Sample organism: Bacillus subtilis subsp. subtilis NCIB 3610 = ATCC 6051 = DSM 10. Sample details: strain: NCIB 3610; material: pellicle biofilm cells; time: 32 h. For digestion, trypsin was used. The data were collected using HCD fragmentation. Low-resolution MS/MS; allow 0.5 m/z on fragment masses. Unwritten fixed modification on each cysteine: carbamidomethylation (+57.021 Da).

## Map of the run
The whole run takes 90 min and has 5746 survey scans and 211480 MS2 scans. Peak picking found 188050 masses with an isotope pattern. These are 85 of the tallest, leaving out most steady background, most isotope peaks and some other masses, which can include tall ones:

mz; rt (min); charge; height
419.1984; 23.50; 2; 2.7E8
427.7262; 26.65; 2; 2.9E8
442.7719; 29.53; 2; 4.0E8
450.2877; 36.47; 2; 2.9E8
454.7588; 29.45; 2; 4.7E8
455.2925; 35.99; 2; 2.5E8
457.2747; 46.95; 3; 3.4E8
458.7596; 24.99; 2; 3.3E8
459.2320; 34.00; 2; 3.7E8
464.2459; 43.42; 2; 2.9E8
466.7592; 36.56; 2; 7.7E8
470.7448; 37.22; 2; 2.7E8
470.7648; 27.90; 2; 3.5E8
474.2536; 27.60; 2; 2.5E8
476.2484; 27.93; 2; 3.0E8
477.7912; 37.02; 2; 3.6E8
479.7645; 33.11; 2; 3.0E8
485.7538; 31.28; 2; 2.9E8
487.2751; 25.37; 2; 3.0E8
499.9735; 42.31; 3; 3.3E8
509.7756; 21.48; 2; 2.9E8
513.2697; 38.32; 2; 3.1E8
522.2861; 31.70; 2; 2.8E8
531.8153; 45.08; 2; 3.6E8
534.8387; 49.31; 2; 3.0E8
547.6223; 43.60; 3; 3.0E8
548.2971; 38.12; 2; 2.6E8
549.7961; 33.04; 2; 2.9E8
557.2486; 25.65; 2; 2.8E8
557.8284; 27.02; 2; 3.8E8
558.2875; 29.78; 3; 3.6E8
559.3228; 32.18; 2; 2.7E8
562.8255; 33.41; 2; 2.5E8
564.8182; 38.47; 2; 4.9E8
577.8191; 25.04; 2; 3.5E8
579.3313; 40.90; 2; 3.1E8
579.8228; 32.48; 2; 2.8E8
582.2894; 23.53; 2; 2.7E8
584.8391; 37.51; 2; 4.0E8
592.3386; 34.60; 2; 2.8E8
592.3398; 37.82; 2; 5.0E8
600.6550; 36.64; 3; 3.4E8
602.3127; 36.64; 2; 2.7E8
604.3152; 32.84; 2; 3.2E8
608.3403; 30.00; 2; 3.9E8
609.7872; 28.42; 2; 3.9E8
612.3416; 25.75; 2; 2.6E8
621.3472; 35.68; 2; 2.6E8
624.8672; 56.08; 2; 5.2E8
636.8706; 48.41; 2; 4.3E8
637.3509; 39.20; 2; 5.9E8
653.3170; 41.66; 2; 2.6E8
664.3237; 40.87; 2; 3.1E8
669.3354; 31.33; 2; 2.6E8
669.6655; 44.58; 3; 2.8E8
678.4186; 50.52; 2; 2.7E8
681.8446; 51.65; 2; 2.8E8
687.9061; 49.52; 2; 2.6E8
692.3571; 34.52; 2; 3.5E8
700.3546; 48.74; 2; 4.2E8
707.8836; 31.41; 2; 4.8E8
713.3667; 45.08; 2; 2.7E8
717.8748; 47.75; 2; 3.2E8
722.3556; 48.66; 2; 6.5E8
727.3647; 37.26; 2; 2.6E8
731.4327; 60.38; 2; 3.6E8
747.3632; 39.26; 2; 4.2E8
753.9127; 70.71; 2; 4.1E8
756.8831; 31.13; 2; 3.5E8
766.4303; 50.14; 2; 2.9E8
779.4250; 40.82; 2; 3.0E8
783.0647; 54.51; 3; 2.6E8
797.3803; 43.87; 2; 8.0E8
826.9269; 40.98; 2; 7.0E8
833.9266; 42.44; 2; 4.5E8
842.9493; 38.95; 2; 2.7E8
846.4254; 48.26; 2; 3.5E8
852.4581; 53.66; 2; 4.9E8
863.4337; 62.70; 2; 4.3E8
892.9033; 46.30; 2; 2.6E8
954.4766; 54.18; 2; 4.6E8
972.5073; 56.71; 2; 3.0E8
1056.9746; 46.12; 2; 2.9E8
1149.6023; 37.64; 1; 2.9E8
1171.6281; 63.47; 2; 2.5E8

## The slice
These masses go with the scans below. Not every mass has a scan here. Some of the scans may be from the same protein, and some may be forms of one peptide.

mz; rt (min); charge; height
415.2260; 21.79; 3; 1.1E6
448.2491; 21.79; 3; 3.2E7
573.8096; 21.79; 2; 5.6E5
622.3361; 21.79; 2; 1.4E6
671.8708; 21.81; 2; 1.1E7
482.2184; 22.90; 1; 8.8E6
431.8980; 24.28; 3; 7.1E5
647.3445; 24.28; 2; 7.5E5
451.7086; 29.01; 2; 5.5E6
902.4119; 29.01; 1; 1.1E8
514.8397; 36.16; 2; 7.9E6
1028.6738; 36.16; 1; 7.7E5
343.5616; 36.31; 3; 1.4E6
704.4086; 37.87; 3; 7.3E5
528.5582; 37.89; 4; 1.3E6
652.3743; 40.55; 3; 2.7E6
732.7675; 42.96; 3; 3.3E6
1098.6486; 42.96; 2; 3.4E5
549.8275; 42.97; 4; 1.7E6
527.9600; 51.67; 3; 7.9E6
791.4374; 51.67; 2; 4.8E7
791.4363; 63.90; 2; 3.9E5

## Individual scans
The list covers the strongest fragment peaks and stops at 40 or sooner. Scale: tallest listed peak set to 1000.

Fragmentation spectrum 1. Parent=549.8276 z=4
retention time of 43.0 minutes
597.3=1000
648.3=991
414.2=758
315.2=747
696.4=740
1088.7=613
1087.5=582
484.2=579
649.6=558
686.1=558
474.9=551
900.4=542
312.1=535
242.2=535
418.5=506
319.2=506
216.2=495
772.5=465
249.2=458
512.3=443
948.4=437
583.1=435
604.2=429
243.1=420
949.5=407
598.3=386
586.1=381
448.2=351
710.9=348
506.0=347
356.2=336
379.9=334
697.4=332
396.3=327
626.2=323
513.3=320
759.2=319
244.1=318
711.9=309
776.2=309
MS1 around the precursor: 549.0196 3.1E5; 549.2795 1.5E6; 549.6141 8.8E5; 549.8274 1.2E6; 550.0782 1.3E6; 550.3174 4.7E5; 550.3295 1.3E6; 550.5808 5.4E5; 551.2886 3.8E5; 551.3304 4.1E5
Candidate: LKIEIVVSKVPVDQVTETAK (confidence 99%)
Fragment assignments: b5 (597.3), y6 (648.3), b6 (696.4), y10 (1087.5), b4 (484.2), b2 (242.2), y3 (319.2), b11++ (604.2), b5 M+1 (598.3), y4 (448.2), b13++ (710.9), b9++ (506.0), b6 M+1 (697.4), y7 (776.2)

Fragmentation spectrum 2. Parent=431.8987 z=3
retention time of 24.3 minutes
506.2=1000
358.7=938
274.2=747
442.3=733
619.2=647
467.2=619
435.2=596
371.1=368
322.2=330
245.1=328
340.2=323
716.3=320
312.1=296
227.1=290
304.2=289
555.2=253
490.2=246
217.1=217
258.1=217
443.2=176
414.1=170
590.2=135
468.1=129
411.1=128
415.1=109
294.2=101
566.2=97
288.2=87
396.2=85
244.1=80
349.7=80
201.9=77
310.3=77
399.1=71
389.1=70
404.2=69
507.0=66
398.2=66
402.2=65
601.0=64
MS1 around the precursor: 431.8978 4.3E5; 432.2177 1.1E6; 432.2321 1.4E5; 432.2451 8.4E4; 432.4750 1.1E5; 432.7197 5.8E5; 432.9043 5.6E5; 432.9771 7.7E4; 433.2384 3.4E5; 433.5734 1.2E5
Candidate: GVKIESNVYER (confidence 98%)
Fragment assignments: y10++ (619.2), y3 (467.2), y2 (304.2), b8++ (414.1), y3 M+1 (468.1), y4 (566.2), b4 (398.2)

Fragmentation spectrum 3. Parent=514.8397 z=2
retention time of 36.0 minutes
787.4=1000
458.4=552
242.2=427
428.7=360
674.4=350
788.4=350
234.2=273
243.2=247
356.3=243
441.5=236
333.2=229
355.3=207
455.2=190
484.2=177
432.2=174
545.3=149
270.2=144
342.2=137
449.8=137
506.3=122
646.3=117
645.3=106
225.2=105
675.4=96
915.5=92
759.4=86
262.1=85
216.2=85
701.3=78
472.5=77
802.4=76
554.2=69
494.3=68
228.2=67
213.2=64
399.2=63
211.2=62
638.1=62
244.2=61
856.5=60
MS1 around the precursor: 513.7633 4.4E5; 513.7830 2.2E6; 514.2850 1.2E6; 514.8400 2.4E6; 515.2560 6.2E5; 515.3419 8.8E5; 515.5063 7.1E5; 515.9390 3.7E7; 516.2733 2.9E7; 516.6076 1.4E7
Candidate: LKIEIVVSK (confidence 99%)
Fragment assignments: y7 (787.4), y8++ (458.4), b2 (242.2), y6 (674.4), y7 M+1 (788.4), y2 (234.2), y3 (333.2), b3 (355.3), b4 (484.2), y4 (432.2), y5 (545.3), b2-NH3 (225.2), y6 M+1 (675.4), y8 (915.5)

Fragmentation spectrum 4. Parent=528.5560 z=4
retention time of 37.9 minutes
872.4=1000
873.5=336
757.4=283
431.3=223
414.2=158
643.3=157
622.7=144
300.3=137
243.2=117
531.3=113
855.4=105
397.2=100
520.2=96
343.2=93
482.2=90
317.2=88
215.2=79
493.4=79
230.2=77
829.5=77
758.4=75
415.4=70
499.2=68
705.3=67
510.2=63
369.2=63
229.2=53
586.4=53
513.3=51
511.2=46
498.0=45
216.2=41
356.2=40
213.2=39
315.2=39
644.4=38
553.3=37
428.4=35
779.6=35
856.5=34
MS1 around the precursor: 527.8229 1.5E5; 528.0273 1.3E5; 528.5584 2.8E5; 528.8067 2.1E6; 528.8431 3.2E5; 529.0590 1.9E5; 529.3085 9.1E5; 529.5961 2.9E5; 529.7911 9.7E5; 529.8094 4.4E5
Candidate: IEIVVSKVPVDQVTETAKR (confidence 90%)
Fragment assignments: y11++ (622.7), b2 (243.2), y14+++ (520.2), a2 (215.2), y6 (705.3), y14++ (779.6)

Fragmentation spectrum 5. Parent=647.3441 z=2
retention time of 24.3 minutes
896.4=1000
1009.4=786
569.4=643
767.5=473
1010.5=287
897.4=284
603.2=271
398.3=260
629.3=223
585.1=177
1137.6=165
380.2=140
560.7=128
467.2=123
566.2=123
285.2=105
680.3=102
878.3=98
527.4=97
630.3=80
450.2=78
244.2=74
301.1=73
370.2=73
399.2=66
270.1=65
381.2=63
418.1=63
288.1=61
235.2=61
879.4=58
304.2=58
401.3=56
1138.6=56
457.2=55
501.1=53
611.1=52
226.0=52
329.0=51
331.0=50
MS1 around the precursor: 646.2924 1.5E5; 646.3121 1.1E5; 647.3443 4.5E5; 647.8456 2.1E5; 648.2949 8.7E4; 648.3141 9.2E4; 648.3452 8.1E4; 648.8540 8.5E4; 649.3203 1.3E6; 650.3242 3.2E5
The same neutral mass as scan 2, at another charge and at about the same time. Shared peaks include that scan's b4, y2, y3 and y4.
Candidate: GVKIESNVYER (confidence 99%)
Fragment assignments: y7 (896.4), y8 (1009.4), y9++ (569.4), y6 (767.5), y8 M+1 (1010.5), y7 M+1 (897.4), b4 (398.3), y9 (1137.6), b4-H2O (380.2), y3 (467.2), y4 (566.2), b3 (285.2), y5 (680.3), y7-H2O (878.3), b5 (527.4), y3-NH3 (450.2), a4 (370.2), b4 M+1 (399.2), y2 (304.2), y9 M+1 (1138.6)

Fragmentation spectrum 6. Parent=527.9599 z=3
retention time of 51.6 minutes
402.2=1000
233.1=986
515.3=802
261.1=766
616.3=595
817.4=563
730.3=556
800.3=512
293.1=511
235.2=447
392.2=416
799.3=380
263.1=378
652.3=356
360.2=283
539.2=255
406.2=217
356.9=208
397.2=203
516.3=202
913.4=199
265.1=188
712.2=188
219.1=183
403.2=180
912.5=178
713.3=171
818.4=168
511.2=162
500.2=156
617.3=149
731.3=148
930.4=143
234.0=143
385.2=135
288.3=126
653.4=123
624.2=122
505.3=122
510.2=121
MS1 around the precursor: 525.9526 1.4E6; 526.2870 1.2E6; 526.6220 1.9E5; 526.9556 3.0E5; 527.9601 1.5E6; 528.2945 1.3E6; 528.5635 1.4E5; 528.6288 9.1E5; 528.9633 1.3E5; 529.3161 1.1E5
Candidate: IFVYEISNTINIR (confidence 99%)
Fragment assignments: y3 (402.2), a2 (233.1), y4 (515.3), b2 (261.1), y5 (616.3), y7 (817.4), y6 (730.3), b5 (652.3), b3 (360.2), y4 M+1 (516.3), y8-NH3 (913.4), y3 M+1 (403.2), y8-H2O (912.5), y7 M+1 (818.4), y5 M+1 (617.3), y6 M+1 (731.3), y8 (930.4), y3-NH3 (385.2), y2 (288.3), b5 M+1 (653.4), a5 (624.2), b4-H2O (505.3)

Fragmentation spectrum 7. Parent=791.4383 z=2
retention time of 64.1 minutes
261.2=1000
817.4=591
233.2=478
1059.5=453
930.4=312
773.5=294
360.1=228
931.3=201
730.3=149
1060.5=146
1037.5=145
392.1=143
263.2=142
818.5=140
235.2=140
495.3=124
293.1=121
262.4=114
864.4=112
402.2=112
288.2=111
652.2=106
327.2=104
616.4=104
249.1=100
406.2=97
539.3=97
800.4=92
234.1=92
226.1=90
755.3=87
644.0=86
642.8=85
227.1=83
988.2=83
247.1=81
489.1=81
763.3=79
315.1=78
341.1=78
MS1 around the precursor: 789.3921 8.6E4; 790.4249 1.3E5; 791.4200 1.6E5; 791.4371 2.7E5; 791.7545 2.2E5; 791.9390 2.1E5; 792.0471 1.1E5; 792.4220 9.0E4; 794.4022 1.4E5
The same neutral mass as scan 6, in a different charge state, but 12 min later. Recurring here: scan 6's b3, b5, y2, y3, y5, y6, y7 and y8.
Candidate: IFVYEISNTINIR (confidence 99%)
Fragment assignments: b2 (261.2), y7 (817.4), a2 (233.2), y9 (1059.5), y8 (930.4), b3 (360.1), y8 M+1 (931.3), y6 (730.3), y9 M+1 (1060.5), y7 M+1 (818.5), y3 (402.2), y2 (288.2), b5 (652.2), y5 (616.4)

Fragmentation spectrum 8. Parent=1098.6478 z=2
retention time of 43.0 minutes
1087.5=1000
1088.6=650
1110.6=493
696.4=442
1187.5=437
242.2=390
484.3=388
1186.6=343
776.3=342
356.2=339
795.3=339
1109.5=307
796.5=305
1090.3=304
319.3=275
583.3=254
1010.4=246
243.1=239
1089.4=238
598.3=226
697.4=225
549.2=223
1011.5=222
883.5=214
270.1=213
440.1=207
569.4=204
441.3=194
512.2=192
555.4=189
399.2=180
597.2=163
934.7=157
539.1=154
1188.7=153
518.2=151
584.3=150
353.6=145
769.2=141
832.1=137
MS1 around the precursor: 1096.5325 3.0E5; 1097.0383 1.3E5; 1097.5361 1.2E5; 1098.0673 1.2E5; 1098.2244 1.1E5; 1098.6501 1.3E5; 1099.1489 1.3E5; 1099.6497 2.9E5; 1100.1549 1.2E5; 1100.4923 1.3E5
Same neutral mass as scan 1, in a different charge state and at about the same time. The peaks in common include that scan's b2, b4, b5, b6, y3, y7 and y10.
Candidate: LKIEIVVSKVPVDQVTETAK (confidence 99%)
Fragment assignments: y10 (1087.5), y10 M+1 (1088.6), b6 (696.4), b2 (242.2), b4 (484.3), y11 (1186.6), y7 (776.3), b7 (795.3), b10 (1109.5), y3 (319.3), b9 (1010.4), b6 M+1 (697.4), y5 (549.2), a5 (569.4), b10++ (555.4), b5 (597.2)

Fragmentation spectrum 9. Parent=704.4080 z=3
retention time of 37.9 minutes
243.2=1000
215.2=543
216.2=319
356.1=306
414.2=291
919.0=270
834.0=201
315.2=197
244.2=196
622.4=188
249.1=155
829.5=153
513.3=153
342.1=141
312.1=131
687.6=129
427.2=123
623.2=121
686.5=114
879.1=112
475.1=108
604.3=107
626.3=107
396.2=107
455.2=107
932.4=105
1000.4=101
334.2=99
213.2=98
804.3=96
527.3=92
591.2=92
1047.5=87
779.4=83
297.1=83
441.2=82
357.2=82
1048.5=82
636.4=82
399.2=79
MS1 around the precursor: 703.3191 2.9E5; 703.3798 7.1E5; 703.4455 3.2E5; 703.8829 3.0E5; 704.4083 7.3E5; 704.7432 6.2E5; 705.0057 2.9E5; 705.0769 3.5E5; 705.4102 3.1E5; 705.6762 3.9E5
The same neutral mass as scan 4, at another charge and at about the same time. The peaks in common include scan 4's b2, y11++ and y14++.
Candidate: IEIVVSKVPVDQVTETAKR (confidence 99%)
Fragment assignments: b2 (243.2), a2 (215.2), b3 (356.1), y11++ (622.4), y4 (475.1), y5 (604.3), b4 (455.2), y8 (932.4), y7 (804.3), y9 (1047.5), y14++ (779.4)

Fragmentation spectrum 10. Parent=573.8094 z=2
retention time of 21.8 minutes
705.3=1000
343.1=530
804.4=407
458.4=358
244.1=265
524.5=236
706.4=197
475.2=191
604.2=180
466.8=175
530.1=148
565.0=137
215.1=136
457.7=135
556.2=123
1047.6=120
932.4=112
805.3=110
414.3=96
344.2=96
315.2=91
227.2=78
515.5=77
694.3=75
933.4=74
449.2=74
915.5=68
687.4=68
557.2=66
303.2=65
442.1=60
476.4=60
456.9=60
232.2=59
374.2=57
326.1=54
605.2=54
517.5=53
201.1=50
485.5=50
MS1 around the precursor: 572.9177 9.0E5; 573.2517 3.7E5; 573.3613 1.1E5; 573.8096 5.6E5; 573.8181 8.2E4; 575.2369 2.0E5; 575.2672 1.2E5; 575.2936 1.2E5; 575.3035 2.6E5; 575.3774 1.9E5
Relative to scan 9, the neutral mass is about 964.60 Da lighter. Shared peaks include scan 9's y4, y5, y7, y8 and y9.
Candidate: VDQVTETAKR (confidence 99%)
Fragment assignments: y6 (705.3), b3 (343.1), y7 (804.4), y9++ (524.5), y6 M+1 (706.4), y4 (475.2), y5 (604.2), y8++ (466.8), parent-H2O++ (565.0), b2 (215.1), y8-H2O++ (457.7), y9 (1047.6), y8 (932.4), y7 M+1 (805.3), a4 (414.3), a3 (315.2), y8 M+1 (933.4), y8-NH3 (915.5), y6-H2O (687.4), y2 (303.2), b4 (442.1), y4 M+1 (476.4), y3 (374.2), b3-NH3 (326.1), y5 M+1 (605.2)

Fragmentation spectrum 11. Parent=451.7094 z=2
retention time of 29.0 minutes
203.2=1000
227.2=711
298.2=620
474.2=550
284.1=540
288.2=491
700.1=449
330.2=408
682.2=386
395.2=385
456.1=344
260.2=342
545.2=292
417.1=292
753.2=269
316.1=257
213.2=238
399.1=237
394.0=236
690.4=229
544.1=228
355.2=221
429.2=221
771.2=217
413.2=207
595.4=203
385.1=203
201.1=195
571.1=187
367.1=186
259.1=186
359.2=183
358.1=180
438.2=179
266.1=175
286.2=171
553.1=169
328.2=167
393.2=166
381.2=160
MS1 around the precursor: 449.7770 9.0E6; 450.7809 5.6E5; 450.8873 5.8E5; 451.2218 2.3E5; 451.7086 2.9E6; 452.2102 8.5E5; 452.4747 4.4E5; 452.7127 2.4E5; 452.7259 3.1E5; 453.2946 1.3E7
Candidate: TGEEGPEAL (confidence 99%)
Fragment assignments: y2 (203.2), b5 (474.2), b3 (288.2), b7 (700.1), b7-H2O (682.2), b5-H2O (456.1), a3 (260.2), b4 (417.1), b8-H2O (753.2), b4-H2O (399.1), y4 (429.2), b8 (771.2), b6 (571.1), b6-H2O (553.1)

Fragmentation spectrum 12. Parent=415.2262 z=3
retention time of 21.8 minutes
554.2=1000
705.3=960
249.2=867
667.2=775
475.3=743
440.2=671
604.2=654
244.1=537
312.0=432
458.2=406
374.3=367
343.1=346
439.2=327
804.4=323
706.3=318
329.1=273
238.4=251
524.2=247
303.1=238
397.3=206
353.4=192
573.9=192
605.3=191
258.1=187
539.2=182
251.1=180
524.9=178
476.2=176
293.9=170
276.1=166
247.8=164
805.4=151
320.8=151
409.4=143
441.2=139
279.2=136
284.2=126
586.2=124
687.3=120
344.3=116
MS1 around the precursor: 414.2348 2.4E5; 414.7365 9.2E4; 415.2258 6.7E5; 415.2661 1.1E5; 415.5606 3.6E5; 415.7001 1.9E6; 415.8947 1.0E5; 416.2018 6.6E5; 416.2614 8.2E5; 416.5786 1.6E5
Compared with scan 10, this peptide measures about 97.05 Da heavier. The two peak together, so the shorter may have broken off the longer in the ion source. Recurring here: that scan's y2, y3, y4, y5, y6, y7 and y9++. Moved by the same mass: scan 10's b3 to 440.2 (b4 here), b4 to 539.2 (b5 here).
Candidate: PVDQVTETAKR (confidence 99%)
Fragment assignments: y6 (705.3), y4 (475.3), b4 (440.2), y5 (604.2), y3 (374.3), y7 (804.4), y6 M+1 (706.3), y9++ (524.2), y2 (303.1), y6++ (353.4), y10++ (573.9), y5 M+1 (605.3), b5 (539.2), y4 M+1 (476.2), y7 M+1 (805.4), b6++ (320.8), parent-H2O+++ (409.4), b4 M+1 (441.2), a3 (284.2), y5-H2O (586.2), y6-H2O (687.3)

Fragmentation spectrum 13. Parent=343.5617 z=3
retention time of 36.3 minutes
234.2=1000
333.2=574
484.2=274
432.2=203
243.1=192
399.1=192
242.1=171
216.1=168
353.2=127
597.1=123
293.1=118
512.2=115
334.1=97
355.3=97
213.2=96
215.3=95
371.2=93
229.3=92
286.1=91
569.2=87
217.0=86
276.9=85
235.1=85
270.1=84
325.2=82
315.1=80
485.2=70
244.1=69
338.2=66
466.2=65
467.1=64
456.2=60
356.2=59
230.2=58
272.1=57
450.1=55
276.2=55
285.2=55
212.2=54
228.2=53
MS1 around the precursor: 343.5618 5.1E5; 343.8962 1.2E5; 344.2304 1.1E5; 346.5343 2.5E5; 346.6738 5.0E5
The same neutral mass as scan 3, at another charge and at about the same time. Shared peaks include that scan's b2, b3, b4, y2, y3 and y4.
Candidate: LKIEIVVSK (confidence 99%)
Fragment assignments: y2 (234.2), y3 (333.2), b4 (484.2), y4 (432.2), b2 (242.1), y2-H2O (216.1), b3 (355.3), y3-H2O (315.1), b4 M+1 (485.2)

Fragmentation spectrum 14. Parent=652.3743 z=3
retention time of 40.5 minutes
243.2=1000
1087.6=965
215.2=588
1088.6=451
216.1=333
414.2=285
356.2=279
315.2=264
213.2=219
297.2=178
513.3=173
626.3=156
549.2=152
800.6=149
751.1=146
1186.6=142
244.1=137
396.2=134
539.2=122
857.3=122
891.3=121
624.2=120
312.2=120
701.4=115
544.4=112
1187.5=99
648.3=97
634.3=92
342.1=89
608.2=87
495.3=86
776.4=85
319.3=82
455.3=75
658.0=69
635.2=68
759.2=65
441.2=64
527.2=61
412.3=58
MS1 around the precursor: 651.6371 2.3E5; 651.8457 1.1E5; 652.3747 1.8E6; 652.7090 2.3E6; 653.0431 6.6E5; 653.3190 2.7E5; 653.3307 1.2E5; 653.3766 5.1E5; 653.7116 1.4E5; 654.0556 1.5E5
Compared with scan 4, this peptide measures about 156.09 Da lighter. Shared peaks include that scan's b2. Moved by the same mass, divided by the ion's charge: scan 4's y6 to 549.2 (y5 here), y11++ to 544.4 (y10++ here), y14++ to 701.4 (y13++ here).
Candidate: IEIVVSKVPVDQVTETAK (confidence 99%)
Fragment assignments: b2 (243.2), y10 (1087.6), a2 (215.2), y10 M+1 (1088.6), b3 (356.2), y5 (549.2), y15++ (800.6), y14++ (751.1), y11 (1186.6), y16++ (857.3), y8 (891.3), y13++ (701.4), y10++ (544.4), y11 M+1 (1187.5), y6 (648.3), y7 (776.4), y3 (319.3), b4 (455.3), y12++ (658.0), y7-NH3 (759.2)

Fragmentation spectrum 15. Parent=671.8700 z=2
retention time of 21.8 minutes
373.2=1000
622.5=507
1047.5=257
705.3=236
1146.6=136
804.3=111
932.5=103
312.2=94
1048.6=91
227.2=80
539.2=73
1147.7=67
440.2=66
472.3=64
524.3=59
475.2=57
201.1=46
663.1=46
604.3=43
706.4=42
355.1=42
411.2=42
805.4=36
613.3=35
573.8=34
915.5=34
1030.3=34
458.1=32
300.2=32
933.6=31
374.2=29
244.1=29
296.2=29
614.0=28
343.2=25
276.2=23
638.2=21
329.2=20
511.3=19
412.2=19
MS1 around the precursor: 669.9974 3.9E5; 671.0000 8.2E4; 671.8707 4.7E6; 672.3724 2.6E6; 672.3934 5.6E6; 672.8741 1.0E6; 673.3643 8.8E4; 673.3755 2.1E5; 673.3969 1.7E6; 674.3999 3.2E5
Against scan 12, this peptide measures about 99.07 Da heavier. The two peak together, so the shorter may have broken off the longer in the ion source. The peaks in common include scan 12's y3, y4, y5, y6, y7, y9++ and y10++. Moved by the same mass: scan 12's b4 to 539.2 (b5 here), b5 to 638.2 (b6 here).
Candidate: VPVDQVTETAKR (confidence 99%)
Fragment assignments: y11++ (622.5), y9 (1047.5), y6 (705.3), y10 (1146.6), y7 (804.3), y8 (932.5), y9 M+1 (1048.6), b5 (539.2), y10 M+1 (1147.7), y9++ (524.3), y4 (475.2), y5 (604.3), y6 M+1 (706.4), b4 (411.2), y7 M+1 (805.4), y11-H2O++ (613.3), y10++ (573.8), y8-NH3 (915.5), y8 M+1 (933.6), y3 (374.2), b3 (296.2), b6 (638.2), a5 (511.3)

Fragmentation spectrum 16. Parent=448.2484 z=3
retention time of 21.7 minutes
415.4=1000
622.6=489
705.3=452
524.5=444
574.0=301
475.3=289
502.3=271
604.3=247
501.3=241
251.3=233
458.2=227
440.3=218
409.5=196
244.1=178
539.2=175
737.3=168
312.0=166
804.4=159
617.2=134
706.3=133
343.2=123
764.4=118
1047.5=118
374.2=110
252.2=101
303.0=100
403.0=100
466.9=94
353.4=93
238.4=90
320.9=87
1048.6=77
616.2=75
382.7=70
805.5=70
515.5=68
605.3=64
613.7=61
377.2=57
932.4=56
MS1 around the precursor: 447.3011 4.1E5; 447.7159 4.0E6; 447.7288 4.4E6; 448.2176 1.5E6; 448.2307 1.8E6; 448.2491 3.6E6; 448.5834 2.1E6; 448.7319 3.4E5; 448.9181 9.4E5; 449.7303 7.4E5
The same neutral mass as scan 15, at another charge and at about the same time. Shared peaks include that scan's y5, y6, y7, y8, y9, y9++, y10++ and y11++.
Candidate: VPVDQVTETAKR (confidence 99%)
Fragment assignments: y11+++ (415.4), y11++ (622.6), y6 (705.3), y9++ (524.5), y10++ (574.0), y4 (475.3), y5 (604.3), b5 (539.2), y7 (804.4), y6 M+1 (706.3), y9 (1047.5), y3 (374.2), y7++ (403.0), y8++ (466.9), y6++ (353.4), y4++ (238.4), y9 M+1 (1048.6), y10+++ (382.7), y7 M+1 (805.5), y5 M+1 (605.3), y8 (932.4)

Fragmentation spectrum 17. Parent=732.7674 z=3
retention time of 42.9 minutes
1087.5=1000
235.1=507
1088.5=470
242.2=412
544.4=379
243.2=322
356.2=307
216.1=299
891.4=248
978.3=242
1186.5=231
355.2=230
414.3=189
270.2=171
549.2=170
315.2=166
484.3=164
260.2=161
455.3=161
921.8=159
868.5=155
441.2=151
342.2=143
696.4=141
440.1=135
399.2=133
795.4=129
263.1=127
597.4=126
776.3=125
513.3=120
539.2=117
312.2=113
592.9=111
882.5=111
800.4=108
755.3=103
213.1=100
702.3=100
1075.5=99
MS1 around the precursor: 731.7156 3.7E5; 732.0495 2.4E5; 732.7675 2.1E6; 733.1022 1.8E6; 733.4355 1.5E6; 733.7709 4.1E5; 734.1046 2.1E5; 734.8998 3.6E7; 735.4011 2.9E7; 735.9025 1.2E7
The same neutral mass as scan 8, in a different charge state and at about the same time. Recurring here: that scan's b4, b5, b6, b7, y5, y7, y10 and y11.
Candidate: LKIEIVVSKVPVDQVTETAK (confidence 99%)
Fragment assignments: y10 (1087.5), y10 M+1 (1088.5), b2 (242.2), y10++ (544.4), y8 (891.4), y18++ (978.3), y11 (1186.5), b3 (355.2), y5 (549.2), b4 (484.3), y17++ (921.8), b6 (696.4), b7 (795.4), b5 (597.4), y7 (776.3), b8 (882.5), y15++ (800.4)

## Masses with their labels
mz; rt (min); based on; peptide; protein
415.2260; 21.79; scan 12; PVDQVTETAKR; nrgB
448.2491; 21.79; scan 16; VPVDQVTETAKR; nrgB
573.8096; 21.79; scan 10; VDQVTETAKR; nrgB
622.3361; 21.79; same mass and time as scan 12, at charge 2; PVDQVTETAKR; nrgB
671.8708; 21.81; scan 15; VPVDQVTETAKR; nrgB
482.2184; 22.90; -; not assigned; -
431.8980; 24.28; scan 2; GVKIESNVYER; nrgB
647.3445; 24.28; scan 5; GVKIESNVYER; nrgB
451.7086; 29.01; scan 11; TGEEGPEAL; nrgB
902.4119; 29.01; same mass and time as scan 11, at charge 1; TGEEGPEAL; nrgB
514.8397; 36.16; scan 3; LKIEIVVSK; nrgB
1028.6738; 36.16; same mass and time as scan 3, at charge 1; LKIEIVVSK; nrgB
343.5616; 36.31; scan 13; LKIEIVVSK; nrgB
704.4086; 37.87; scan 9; IEIVVSKVPVDQVTETAKR; nrgB
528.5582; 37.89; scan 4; IEIVVSKVPVDQVTETAKR; nrgB
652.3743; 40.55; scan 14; IEIVVSKVPVDQVTETAK; nrgB
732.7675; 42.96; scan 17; LKIEIVVSKVPVDQVTETAK; nrgB
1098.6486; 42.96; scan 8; LKIEIVVSKVPVDQVTETAK; nrgB
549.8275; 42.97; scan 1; LKIEIVVSKVPVDQVTETAK; nrgB
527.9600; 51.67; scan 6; IFVYEISNTINIR; nrgB
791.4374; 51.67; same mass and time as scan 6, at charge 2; IFVYEISNTINIR; nrgB
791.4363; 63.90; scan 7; IFVYEISNTINIR; nrgB

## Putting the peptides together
- Scans 1, 2, 3, 4, 5, 6, 7, 8, 9, 10, 11, 12, 13, 14, 15, 16 and 17: 10 peptides of Nitrogen regulatory PII-like protein (nrgB, Q07428). These scans cover residues 52-83 and 95-116 of its 116 residues.